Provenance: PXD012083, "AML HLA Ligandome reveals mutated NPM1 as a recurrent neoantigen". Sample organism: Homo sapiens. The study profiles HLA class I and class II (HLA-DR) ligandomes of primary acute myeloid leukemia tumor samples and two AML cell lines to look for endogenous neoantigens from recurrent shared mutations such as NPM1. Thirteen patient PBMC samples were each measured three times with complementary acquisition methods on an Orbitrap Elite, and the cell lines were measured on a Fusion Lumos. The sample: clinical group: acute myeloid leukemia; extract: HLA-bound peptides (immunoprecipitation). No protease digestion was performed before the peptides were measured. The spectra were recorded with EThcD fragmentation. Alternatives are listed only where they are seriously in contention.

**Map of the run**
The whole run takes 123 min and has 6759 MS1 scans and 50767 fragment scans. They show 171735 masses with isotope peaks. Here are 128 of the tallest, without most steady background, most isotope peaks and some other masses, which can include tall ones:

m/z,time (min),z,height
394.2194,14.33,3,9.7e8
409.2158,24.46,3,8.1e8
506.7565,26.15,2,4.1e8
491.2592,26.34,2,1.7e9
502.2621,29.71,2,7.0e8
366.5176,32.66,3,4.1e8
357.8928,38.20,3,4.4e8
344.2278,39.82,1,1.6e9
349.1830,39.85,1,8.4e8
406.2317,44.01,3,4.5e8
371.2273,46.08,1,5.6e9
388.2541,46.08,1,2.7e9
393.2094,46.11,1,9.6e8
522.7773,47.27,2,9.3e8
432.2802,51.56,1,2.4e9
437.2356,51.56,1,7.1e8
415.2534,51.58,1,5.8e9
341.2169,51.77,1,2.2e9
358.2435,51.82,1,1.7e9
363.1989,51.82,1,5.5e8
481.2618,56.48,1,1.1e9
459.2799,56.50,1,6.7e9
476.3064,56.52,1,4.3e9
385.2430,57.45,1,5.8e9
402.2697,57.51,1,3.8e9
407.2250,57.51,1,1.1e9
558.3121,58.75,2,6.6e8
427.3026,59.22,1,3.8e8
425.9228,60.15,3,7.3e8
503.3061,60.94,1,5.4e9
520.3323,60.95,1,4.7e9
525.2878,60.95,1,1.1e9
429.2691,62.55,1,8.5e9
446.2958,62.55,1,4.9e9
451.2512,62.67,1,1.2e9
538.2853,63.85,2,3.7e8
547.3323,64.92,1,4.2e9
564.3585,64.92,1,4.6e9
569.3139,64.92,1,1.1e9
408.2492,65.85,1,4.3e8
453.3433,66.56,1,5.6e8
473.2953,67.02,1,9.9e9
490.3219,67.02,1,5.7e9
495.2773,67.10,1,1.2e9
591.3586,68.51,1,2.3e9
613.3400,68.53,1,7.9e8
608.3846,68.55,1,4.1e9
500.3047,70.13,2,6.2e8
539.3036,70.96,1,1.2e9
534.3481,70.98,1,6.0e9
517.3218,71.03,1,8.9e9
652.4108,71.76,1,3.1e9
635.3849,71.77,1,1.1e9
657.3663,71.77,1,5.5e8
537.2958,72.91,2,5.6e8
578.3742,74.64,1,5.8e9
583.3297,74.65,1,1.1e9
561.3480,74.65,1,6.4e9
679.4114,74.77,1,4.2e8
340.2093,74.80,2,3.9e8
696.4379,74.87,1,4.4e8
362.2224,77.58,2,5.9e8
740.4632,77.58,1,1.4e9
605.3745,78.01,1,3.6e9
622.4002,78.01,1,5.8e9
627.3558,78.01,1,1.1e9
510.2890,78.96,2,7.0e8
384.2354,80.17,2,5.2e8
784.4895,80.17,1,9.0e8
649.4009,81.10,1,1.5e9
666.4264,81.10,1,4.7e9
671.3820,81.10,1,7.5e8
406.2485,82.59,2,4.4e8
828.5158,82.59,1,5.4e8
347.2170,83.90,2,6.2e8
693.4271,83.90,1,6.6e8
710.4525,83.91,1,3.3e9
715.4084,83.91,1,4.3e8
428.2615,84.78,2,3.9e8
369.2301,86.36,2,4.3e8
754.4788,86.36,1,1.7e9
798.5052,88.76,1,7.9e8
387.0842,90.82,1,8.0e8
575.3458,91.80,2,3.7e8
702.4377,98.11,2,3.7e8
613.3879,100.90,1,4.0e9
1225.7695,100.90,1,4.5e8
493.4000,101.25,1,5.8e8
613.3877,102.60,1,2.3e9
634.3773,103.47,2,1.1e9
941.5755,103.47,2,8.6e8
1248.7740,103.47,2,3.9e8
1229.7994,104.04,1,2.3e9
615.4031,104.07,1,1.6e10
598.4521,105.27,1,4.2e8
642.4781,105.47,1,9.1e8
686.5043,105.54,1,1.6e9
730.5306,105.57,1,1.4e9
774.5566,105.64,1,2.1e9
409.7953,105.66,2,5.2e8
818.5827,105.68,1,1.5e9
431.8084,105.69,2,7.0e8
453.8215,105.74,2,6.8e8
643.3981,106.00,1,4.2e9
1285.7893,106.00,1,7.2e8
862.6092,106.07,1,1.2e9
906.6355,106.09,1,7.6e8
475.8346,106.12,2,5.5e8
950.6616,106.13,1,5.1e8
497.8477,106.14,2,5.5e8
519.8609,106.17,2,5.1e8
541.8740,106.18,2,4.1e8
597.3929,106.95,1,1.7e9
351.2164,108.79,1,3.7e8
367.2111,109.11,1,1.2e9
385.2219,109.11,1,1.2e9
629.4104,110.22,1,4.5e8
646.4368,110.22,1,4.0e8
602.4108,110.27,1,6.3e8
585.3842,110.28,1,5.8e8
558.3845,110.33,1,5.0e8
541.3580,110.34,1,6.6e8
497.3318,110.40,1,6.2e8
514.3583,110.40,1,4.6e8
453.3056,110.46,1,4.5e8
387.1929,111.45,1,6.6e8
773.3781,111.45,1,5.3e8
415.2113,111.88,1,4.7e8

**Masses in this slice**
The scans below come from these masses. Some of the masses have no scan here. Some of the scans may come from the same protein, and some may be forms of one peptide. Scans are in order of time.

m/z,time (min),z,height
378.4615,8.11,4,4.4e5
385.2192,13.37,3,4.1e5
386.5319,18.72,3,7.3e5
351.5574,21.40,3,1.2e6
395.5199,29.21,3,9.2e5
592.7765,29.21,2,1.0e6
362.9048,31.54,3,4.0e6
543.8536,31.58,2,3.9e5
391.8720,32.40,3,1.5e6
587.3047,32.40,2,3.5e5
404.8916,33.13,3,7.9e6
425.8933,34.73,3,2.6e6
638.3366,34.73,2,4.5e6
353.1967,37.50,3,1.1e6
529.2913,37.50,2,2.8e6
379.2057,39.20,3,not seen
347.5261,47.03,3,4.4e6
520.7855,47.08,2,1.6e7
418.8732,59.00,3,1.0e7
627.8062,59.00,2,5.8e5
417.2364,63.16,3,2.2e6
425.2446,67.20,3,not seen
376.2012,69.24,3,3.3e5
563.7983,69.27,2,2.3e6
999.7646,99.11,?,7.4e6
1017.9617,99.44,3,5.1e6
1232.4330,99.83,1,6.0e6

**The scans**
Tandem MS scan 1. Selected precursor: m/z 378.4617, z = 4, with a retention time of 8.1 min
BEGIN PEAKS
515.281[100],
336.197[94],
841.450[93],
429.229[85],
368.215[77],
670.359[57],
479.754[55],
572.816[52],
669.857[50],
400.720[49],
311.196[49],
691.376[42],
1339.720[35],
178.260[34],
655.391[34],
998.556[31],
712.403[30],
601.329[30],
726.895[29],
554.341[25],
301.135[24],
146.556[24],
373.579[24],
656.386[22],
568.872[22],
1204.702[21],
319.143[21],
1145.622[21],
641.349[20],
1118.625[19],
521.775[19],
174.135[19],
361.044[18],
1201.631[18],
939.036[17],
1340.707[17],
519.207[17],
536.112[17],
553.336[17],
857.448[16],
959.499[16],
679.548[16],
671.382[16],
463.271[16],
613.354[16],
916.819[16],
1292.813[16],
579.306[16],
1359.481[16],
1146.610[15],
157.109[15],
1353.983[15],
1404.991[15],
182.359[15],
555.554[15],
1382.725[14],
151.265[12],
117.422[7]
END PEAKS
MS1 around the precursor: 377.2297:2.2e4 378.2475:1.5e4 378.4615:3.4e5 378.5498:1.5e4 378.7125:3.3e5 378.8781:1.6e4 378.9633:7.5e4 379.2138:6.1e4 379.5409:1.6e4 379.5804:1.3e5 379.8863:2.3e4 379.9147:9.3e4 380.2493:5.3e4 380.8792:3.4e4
Peak annotations: 515.281 c4, 336.197 c5 2+, 841.450 z8, 429.229 c7 2+, 368.215 c3, 670.359 z12 2+ isotope, 479.754 c8 2+, 572.816 z10 2+, 669.857 z12 2+, 400.720 c6 2+, 311.196 c2, 691.376 c12 2+, 1339.720 z12+H, 655.391 z6, 712.403 z7, 601.329 z11 2+, 554.341 z5, 174.135 c1, 1201.631 z11, 553.336 y5-NH3, 857.448 c7, 671.382 c5, 157.109 y4 3+
Rank 1: RHGFREGTTPKPK (confidence 0.99)
Source protein: Large ribosomal subunit protein eL37 (RPL37, P61927)

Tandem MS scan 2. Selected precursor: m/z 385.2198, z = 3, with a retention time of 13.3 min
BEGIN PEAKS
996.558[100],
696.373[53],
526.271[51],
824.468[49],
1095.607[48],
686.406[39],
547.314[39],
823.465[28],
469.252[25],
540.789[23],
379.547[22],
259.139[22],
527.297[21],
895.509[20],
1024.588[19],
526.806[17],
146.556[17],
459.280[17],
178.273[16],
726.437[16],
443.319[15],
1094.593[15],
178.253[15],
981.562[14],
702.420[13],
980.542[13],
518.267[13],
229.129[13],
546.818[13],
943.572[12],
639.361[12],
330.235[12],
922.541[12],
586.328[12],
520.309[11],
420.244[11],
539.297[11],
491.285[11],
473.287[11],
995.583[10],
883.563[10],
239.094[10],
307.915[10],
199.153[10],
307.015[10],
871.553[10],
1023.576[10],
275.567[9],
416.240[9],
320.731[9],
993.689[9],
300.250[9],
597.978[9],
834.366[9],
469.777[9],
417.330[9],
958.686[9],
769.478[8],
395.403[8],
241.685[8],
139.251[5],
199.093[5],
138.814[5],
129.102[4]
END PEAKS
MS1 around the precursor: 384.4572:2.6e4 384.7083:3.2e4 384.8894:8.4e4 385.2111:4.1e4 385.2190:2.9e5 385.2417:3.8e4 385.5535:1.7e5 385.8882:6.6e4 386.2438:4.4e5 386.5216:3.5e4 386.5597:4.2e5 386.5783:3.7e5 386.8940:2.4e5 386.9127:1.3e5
Peak annotations: 996.558 c10, 696.373 c7, 526.271 c5, 824.468 c8, 686.406 z7, 823.465 z8, 469.252 c4, 379.547 precursor-NH3 3+, 259.139 y2-NH3, 895.509 c9, 1024.588 z10+H, 459.280 z4, 702.420 y7, 639.361 c6, 922.541 z9, 520.309 y10 2+, 420.244 y8 2+, 1023.576 z10, 469.777 y9 2+
Rank 1: NTVHGLGKATR (confidence 0.99)
Source protein: tRNA (guanine(10)-N(2))-methyltransferase TRMT11 (TRMT11, Q7Z4G4)

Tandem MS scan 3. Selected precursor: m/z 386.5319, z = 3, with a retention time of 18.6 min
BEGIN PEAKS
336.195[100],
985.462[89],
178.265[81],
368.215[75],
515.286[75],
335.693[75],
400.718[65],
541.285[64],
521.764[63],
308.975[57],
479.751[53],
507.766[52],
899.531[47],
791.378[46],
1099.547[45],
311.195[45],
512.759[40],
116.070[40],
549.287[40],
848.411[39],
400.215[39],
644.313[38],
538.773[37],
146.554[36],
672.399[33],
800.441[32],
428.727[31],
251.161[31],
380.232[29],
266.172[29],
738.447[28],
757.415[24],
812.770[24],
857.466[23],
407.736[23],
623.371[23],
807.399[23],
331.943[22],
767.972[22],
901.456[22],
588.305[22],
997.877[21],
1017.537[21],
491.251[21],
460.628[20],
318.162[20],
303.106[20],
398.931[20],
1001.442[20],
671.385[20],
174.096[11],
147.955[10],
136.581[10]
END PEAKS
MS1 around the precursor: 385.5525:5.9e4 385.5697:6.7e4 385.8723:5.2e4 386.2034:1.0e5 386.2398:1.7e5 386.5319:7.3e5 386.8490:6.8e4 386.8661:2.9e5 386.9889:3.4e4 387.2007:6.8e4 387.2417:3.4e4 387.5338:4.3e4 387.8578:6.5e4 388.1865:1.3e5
Against scan 1, the neutral mass is about 353.24 Da lighter. Recurring here: scan 1's c2, c3, c4, c5, c5 2+, c6 2+ and c8 2+.
Peak annotations: 336.195 c5 2+, 985.462 z9, 368.215 c3, 515.286 c4, 400.718 c6 2+, 521.764 b9 2+, 479.751 c8 2+, 791.378 z7, 311.195 c2, 512.759 b9-H2O 2+, 116.070 y1, 848.411 z8, 644.313 z6, 800.441 c6, 266.172 a2, 807.399 y7, 318.162 y3, 671.385 c5
Rank 1: RHGFREGTTP (confidence 0.99)
Source protein: Large ribosomal subunit protein eL37 (RPL37, P61927)

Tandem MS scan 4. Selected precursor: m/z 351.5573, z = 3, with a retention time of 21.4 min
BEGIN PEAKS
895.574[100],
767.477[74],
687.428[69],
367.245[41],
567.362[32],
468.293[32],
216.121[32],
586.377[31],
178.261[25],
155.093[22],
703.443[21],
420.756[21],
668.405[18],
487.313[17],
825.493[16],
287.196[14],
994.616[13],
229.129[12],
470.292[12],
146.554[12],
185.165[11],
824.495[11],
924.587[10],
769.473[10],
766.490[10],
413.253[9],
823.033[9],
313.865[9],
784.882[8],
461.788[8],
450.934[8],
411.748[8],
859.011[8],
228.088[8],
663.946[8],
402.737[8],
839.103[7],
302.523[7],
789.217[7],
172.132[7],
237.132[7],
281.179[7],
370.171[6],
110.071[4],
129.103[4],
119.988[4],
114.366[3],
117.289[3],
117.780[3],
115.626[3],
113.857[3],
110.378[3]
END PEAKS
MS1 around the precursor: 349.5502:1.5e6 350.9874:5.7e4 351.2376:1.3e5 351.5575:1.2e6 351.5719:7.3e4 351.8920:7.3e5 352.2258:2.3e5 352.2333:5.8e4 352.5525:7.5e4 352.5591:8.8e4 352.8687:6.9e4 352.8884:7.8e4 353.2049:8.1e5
Peak annotations: 895.574 c8, 767.477 c7, 687.428 z6, 367.245 c3, 567.362 c5, 468.293 c4, 586.377 z5, 703.443 y6, 420.756 y7 2+, 668.405 c6, 487.313 z4, 825.493 z7+H, 287.196 z2, 470.292 y8 2+, 185.165 a2, 824.495 z7, 313.865 y8 3+, 411.748 y7-H2O 2+, 110.071 imm. H
Rank 1: IVHTVTVKR (confidence 0.99)
Source protein: Myoneurin (MYNN, Q9NPC7)

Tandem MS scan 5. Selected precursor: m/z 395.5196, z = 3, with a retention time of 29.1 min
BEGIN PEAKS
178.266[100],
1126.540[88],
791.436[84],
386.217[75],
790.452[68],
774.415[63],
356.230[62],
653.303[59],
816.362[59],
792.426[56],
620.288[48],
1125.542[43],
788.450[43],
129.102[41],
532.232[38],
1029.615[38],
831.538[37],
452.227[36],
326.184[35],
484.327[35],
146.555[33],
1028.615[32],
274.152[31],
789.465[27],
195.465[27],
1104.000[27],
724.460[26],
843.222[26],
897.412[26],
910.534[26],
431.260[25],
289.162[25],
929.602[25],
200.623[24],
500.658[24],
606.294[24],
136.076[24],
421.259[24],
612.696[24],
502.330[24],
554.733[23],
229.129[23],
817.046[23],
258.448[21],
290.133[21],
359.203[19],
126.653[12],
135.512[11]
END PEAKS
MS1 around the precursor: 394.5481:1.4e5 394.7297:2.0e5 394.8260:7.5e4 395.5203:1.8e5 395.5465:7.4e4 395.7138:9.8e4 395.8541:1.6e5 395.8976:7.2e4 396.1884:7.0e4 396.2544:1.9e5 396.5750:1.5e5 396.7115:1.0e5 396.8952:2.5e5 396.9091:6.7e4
Peak annotations: 386.217 y3, 653.303 c5, 816.362 c6, 620.288 z5, 452.227 c3, 897.412 z7, 289.162 c2, 136.076 imm. Y
Rank 1: DRYNSYNRP (confidence 0.95)
Source protein: Zinc finger CCCH domain-containing protein 4 (ZC3H4, Q9UPT8)

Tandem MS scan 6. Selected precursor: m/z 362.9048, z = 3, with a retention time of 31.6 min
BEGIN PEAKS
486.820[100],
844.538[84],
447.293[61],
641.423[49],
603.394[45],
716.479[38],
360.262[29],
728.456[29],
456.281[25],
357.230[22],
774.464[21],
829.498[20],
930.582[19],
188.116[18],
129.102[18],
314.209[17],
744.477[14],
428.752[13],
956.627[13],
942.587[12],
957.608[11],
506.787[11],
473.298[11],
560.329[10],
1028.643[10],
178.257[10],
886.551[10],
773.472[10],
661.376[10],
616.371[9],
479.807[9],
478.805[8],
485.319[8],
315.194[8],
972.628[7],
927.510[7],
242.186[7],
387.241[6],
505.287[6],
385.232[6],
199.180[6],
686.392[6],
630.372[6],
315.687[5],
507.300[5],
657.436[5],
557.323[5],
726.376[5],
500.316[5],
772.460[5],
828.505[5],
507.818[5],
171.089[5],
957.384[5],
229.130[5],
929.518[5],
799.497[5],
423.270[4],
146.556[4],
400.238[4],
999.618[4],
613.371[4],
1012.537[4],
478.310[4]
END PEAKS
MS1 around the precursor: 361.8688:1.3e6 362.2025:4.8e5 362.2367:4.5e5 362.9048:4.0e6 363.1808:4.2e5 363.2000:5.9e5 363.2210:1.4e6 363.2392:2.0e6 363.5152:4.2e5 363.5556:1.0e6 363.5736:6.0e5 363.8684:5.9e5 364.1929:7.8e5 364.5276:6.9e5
Peak annotations: 486.820 c8 2+, 844.538 c7, 447.293 c4, 641.423 z5, 603.394 c5, 716.479 c6, 360.262 c3, 728.456 z6, 357.230 precursor-NH3 3+, 829.498 z7, 744.477 y6, 942.587 z8, 479.807 y8 2+, 485.319 z4, 972.628 c8, 242.186 b2, 657.436 y5, 478.310 b8 2+
Rank 1: KITSRIQKL (confidence 0.99)
Source protein: Ribonucleoside-diphosphate reductase large subunit (RRM1, P23921)

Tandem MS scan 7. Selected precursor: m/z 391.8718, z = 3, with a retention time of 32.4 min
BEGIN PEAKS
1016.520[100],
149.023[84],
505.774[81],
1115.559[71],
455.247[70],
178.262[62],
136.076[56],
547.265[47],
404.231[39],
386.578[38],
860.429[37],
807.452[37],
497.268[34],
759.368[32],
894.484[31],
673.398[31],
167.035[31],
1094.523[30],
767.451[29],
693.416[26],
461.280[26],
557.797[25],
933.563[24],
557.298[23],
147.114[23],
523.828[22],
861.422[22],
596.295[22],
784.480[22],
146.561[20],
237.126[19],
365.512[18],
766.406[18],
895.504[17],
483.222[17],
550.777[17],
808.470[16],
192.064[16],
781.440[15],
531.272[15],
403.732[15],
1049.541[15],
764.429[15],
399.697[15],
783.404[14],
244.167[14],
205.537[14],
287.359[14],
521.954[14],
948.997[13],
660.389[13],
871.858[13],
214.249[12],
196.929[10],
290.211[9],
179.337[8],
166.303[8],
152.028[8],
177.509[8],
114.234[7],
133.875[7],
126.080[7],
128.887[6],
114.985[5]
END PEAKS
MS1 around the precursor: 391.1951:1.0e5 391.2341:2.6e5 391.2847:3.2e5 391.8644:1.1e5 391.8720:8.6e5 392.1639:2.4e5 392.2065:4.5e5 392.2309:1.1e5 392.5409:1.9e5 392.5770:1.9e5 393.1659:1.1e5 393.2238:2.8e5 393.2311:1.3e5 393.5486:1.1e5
Peak annotations: 1016.520 c8, 505.774 y8 2+, 455.247 y7 2+, 136.076 imm. Y, 860.429 c7, 807.452 z6+H, 497.268 y8-NH3 2+, 759.368 c6, 894.484 z7+H, 596.295 c5, 237.126 a2, 483.222 c4
Rank 1: YTSNIYTRR (confidence 0.99)
Source protein: Ribonucleoside-diphosphate reductase large subunit (RRM1, P23921)

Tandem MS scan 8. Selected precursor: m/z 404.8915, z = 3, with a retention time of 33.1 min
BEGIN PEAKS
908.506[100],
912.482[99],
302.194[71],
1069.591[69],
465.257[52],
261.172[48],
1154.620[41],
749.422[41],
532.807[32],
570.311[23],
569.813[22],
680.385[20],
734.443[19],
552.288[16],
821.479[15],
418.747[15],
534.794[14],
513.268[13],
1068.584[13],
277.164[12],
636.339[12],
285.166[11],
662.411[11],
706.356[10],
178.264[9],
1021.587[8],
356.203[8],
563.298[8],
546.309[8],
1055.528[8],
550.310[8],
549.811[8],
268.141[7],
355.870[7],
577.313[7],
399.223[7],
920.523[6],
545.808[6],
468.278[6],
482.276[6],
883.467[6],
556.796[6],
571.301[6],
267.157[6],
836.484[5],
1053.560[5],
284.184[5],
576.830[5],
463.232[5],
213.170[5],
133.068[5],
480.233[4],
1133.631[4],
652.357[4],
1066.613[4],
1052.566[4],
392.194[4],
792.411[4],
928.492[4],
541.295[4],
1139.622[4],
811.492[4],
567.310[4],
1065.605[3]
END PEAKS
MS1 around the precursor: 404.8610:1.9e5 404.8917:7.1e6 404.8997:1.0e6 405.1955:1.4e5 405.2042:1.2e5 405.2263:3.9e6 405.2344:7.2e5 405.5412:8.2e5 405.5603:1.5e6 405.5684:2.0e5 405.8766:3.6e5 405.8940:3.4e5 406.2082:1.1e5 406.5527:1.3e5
Peak annotations: 908.506 c7, 912.482 z7, 302.194 c2, 1069.591 z8+H, 465.257 c3, 749.422 z6, 532.807 c8 2+, 734.443 c5, 821.479 c6, 534.794 z8 2+, 1068.584 z8, 636.339 z5, 285.166 b2, 268.141 b2-NH3, 267.157 b2-H2O, 480.233 z4, 652.357 y5, 392.194 y3-NH3
Rank 1: QRYLRSSRF (confidence 0.99)
Source protein: High affinity 3',5'-cyclic-AMP phosphodiesterase 7A (PDE7A, Q13946)

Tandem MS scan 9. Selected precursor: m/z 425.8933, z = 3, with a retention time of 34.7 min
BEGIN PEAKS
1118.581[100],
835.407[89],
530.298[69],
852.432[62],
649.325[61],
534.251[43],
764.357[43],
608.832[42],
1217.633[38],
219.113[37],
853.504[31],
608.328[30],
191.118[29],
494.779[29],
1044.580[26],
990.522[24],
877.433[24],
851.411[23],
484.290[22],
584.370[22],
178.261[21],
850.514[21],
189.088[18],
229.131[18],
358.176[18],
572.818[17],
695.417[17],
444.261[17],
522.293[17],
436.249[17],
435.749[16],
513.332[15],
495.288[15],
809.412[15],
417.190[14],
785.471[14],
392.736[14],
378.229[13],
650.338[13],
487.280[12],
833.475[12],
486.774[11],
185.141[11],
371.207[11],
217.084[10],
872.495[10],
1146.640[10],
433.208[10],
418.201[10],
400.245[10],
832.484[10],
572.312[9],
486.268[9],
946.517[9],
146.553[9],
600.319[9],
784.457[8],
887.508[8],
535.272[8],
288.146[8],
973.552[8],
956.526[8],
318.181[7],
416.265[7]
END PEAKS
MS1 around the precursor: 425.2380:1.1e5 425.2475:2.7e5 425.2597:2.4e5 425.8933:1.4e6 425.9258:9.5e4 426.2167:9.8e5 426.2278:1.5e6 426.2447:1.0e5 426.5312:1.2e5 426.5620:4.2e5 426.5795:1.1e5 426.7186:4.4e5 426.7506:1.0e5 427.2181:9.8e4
Peak annotations: 1118.581 c10, 530.298 y9 2+, 649.325 c6, 764.357 c7, 494.779 y8 2+, 1044.580 z9+H, 990.522 c9, 877.433 c8, 189.088 a2, 572.818 z10 2+, 444.261 y7 2+, 522.293 z9 2+, 436.249 z7 2+, 435.749 y7-NH3 2+, 513.332 z4, 785.471 z6+H, 392.736 z6 2+, 487.280 z8 2+ isotope, 486.774 z8 2+, 217.084 b2, 872.495 z7+H, 400.245 z3, 572.312 y10-NH3 2+, 486.268 y8-NH3 2+, 784.457 z6, 887.508 y7, 973.552 z8+H, 416.265 y3
Rank 1: DTATSRDIIQR (confidence 0.99)
Source protein: Neuron navigator 3 (NAV3, Q8IVL0)

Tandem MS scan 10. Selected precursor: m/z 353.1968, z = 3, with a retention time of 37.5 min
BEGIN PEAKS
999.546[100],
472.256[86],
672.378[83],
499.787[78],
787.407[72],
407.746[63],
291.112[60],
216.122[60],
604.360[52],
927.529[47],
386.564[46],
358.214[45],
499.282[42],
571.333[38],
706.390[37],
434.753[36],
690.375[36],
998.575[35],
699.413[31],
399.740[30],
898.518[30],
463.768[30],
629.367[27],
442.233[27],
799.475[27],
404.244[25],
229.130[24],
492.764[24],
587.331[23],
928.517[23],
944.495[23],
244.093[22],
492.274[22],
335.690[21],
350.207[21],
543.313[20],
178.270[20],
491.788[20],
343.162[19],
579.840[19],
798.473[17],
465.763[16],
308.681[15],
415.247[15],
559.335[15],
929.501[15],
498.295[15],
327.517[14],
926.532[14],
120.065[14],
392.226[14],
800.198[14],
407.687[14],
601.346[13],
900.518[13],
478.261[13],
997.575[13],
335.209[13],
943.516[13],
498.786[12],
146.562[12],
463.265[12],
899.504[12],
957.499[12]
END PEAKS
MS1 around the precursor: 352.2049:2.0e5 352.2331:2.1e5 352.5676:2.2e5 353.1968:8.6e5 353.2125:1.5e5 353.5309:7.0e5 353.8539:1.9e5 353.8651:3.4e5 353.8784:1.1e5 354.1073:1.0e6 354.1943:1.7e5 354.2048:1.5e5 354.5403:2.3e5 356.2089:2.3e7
Peak annotations: 472.256 c8 2+, 672.378 c6, 787.407 c7, 407.746 y7 2+, 358.214 y6 2+, 699.413 z6, 399.740 z7 2+, 463.768 z8 2+, 442.233 b4, 799.475 z7+H, 244.093 b2, 350.207 z6 2+, 543.313 z4, 343.162 b3, 798.473 z7, 308.681 y5 2+, 559.335 y4, 926.532 z8, 601.346 z5+H, 943.516 c8, 463.265 y8-NH3 2+
Rank 1: DQVVGRDRL (confidence 0.99)
Source protein: Cytochrome P450 1B1 (CYP1B1, Q16678)

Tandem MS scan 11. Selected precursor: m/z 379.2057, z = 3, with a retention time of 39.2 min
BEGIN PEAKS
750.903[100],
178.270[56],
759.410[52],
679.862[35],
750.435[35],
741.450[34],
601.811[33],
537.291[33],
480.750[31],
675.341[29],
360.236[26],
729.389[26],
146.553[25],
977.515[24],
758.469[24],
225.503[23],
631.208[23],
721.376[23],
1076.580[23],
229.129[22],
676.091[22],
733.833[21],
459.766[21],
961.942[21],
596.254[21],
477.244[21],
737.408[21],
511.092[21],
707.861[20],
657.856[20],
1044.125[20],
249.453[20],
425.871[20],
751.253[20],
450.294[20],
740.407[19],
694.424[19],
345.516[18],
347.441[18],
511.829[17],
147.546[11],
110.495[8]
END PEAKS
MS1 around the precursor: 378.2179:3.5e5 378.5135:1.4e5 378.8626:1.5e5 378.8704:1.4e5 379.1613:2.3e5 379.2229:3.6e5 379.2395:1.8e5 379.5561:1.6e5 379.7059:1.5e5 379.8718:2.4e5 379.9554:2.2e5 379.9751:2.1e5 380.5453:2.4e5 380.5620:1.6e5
Peak annotations: no ion series assigned
Rank 1: not identified

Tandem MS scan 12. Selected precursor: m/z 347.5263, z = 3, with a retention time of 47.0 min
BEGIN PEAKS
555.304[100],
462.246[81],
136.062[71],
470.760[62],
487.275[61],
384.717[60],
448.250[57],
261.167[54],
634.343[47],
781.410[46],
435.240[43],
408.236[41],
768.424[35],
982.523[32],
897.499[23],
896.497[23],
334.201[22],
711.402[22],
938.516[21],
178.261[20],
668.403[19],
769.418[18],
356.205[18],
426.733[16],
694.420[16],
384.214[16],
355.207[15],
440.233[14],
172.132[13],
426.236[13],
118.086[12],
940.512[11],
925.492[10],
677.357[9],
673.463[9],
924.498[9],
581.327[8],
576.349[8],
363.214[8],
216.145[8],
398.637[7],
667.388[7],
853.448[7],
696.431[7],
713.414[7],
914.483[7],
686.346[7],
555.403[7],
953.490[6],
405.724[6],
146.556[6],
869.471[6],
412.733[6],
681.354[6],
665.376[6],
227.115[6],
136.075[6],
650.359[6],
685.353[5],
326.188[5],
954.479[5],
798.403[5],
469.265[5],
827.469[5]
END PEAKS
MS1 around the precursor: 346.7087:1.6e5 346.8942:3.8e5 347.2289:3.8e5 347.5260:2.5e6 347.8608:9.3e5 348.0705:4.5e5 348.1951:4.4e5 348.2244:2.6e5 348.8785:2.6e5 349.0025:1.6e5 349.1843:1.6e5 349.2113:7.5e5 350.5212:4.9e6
Peak annotations: 555.304 c4, 462.246 b8 2+, 470.760 c8 2+, 487.275 z5, 384.717 c6 2+, 261.167 c2, 634.343 z6, 781.410 z7, 435.240 c7 2+, 408.236 c3, 768.424 c6, 711.402 c5, 938.516 z8+H, 356.205 c5 2+, 426.733 b7 2+, 118.086 y1, 940.512 c8, 677.357 b5-NH3, 363.214 a3, 216.145 a2, 869.471 c7, 227.115 b2-NH3, 650.359 y6, 469.265 z8 2+
Rank 1: SRFFRGTAV (confidence 0.99)
Source protein: High affinity 3',5'-cyclic-AMP phosphodiesterase 7A (PDE7A, Q13946)

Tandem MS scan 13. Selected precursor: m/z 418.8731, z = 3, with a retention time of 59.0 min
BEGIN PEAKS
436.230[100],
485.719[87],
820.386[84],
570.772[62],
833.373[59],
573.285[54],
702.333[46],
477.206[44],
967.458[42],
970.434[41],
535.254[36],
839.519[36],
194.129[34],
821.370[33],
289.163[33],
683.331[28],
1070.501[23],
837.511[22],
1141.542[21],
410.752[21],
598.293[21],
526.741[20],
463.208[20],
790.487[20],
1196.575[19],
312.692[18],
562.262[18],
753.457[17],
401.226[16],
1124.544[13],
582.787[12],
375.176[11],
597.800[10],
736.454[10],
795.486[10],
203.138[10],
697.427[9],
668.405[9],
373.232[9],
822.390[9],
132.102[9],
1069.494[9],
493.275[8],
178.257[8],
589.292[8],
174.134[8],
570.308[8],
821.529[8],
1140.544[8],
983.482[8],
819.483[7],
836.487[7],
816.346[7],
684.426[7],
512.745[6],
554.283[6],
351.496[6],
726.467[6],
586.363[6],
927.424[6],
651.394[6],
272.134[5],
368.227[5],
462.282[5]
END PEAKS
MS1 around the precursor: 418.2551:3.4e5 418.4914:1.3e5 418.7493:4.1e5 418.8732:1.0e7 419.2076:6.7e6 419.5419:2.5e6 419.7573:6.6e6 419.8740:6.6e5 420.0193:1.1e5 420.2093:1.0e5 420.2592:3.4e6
Peak annotations: 436.230 c3, 485.719 c7 2+, 820.386 z7, 570.772 c9 2+, 833.373 c6, 573.285 c4, 702.333 c5, 477.206 b7 2+, 967.458 z8, 970.434 c7, 535.254 c8 2+, 289.163 c2, 683.331 z6, 526.741 b8 2+, 562.262 b9 2+, 203.138 y2, 132.102 y1, 1069.494 c8, 570.308 y5, 1140.544 c9, 983.482 y8, 816.346 b6, 554.283 z5, 272.134 b2
Rank 1: DRFHEMHVAL (confidence 0.99)
Source protein: E3 ubiquitin-protein ligase TRAF7 (TRAF7, Q6Q0C0)

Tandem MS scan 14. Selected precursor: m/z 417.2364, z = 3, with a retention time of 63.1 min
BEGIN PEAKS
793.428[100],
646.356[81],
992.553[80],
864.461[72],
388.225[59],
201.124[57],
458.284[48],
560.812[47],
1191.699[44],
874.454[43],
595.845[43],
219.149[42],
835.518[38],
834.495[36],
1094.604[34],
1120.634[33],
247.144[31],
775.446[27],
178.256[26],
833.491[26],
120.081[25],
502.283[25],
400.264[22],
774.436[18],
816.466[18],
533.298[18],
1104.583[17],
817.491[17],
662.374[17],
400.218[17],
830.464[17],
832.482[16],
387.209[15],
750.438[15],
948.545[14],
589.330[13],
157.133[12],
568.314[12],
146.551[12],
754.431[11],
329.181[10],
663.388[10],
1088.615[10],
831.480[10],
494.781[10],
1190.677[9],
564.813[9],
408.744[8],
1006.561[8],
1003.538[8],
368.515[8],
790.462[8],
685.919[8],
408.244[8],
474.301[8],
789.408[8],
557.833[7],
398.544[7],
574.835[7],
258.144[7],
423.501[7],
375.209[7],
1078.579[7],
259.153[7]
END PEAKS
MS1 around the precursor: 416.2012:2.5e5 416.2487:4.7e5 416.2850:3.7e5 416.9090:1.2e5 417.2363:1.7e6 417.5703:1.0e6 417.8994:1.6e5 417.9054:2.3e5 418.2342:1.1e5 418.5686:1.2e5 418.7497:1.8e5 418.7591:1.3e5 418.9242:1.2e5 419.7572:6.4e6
Peak annotations: 793.428 c7, 646.356 c6, 992.553 c9, 864.461 c8, 388.225 y7 2+, 458.284 z4, 560.812 c10 2+, 874.454 z8, 219.149 a2, 247.144 b2, 775.446 y7, 120.081 imm. F, 502.283 y9 2+, 662.374 z6, 589.330 c5, 474.301 y4, 258.144 y2-NH3, 259.153 z2
Rank 1: FVIDPGFAKQK (confidence 0.99)
Source protein: ATP-dependent RNA helicase DHX15 (DHX15, O43143)

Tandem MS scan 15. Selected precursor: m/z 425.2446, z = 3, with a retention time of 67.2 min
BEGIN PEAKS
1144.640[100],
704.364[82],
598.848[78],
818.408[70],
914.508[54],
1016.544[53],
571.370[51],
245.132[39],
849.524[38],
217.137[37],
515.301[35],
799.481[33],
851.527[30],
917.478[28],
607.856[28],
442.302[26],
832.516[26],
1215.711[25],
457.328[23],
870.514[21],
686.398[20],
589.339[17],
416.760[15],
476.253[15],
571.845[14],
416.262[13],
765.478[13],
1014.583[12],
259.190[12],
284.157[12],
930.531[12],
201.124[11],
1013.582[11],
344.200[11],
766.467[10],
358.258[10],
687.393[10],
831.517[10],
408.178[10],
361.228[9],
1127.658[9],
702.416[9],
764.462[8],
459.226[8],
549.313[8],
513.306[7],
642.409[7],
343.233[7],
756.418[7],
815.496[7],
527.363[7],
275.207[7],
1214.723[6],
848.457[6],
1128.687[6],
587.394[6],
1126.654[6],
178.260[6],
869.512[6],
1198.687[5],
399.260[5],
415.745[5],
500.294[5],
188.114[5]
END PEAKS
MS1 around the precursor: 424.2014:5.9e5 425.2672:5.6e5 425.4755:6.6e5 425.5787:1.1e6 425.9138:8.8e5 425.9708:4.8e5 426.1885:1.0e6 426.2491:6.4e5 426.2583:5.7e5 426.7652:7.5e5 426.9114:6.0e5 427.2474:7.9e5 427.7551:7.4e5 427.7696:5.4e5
Peak annotations: 1144.640 c10, 704.364 c6, 818.408 c7, 914.508 z8, 1016.544 c9, 571.370 z5, 245.132 b2, 217.137 a2, 515.301 y9 2+, 799.481 z7, 917.478 c8, 457.328 z4, 686.398 z6, 589.339 c5, 476.253 c4, 571.845 y10 2+, 1014.583 z9+H, 259.190 z2, 930.531 y8, 1013.582 z9, 344.200 b3, 358.258 z3, 361.228 c3, 702.416 y6, 459.226 b4, 815.496 y7, 275.207 y2, 587.394 y5, 1126.654 z10
Rank 1: MIVDLDNVVKK (confidence 0.99)
Source protein: MICOS complex subunit MIC60 (IMMT, Q16891)

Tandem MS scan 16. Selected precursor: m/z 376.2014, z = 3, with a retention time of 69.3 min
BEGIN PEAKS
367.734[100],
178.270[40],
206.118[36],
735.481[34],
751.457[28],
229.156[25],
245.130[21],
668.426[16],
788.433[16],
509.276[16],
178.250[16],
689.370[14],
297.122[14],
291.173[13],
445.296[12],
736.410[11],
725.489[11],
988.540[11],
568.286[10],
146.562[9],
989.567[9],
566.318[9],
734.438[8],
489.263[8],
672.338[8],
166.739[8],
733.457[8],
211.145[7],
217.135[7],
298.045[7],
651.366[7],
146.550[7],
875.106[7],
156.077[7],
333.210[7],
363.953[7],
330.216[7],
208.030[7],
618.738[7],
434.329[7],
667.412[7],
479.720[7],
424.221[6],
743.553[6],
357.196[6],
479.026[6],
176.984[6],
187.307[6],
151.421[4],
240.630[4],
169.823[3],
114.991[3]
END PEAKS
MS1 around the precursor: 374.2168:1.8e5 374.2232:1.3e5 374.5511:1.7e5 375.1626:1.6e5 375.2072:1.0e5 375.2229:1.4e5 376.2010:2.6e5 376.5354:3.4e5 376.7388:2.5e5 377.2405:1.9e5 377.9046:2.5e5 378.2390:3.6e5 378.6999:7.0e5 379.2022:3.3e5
Peak annotations: 788.433 c6, 689.370 c5, 445.296 c3, 988.540 c8, 568.286 z5, 672.338 b5, 156.077 y1
Rank 1: KLWDEVLSH (confidence 0.90)
Source protein: E3 ubiquitin-protein ligase UHRF2 (UHRF2, Q96PU4)

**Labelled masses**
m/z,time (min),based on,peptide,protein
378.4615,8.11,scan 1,RHGFREGTTPKPK,RPL37
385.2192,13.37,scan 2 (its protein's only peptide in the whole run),NTVHGLGKATR,TRMT11 (rests on one peptide)
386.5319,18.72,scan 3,RHGFREGTTP,RPL37
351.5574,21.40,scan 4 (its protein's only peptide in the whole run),IVHTVTVKR,MYNN (rests on one peptide)
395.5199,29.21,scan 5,DRYNSYNRP,ZC3H4
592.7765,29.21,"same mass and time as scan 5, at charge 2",DRYNSYNRP,ZC3H4
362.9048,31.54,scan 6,KITSRIQKL,RRM1
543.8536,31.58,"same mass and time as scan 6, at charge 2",KITSRIQKL,RRM1
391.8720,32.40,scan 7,YTSNIYTRR,RRM1
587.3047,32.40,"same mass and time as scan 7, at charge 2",YTSNIYTRR,RRM1
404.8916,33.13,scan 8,QRYLRSSRF,PDE7A
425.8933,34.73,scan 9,DTATSRDIIQR,NAV3
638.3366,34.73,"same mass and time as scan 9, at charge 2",DTATSRDIIQR,NAV3
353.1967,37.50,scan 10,DQVVGRDRL,CYP1B1
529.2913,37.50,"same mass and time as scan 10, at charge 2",DQVVGRDRL,CYP1B1
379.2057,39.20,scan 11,no label,-
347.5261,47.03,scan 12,SRFFRGTAV,PDE7A
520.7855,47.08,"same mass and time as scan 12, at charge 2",SRFFRGTAV,PDE7A
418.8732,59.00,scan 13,DRFHEMHVAL,TRAF7
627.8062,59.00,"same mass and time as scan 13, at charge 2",DRFHEMHVAL,TRAF7
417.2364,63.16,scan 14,FVIDPGFAKQK,DHX15
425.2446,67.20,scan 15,MIVDLDNVVKK,IMMT
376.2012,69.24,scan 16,KLWDEVLSH,UHRF2
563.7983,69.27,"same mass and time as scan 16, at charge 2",KLWDEVLSH,UHRF2
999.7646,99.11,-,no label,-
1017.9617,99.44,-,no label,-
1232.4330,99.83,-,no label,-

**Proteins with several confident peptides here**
- Scans 1 and 3: 2 peptides of Large ribosomal subunit protein eL37 (RPL37, P61927). These scans cover residues 75-87 of its 97 residues.
- Scans 6 and 7: 2 peptides of Ribonucleoside-diphosphate reductase large subunit (RRM1, P23921). These scans cover residues 17-25 and 620-628 of its 792 residues.
- Scans 8 and 12: 2 peptides of High affinity 3',5'-cyclic-AMP phosphodiesterase 7A (PDE7A, Q13946). These scans cover residues 115-129 of its 482 residues.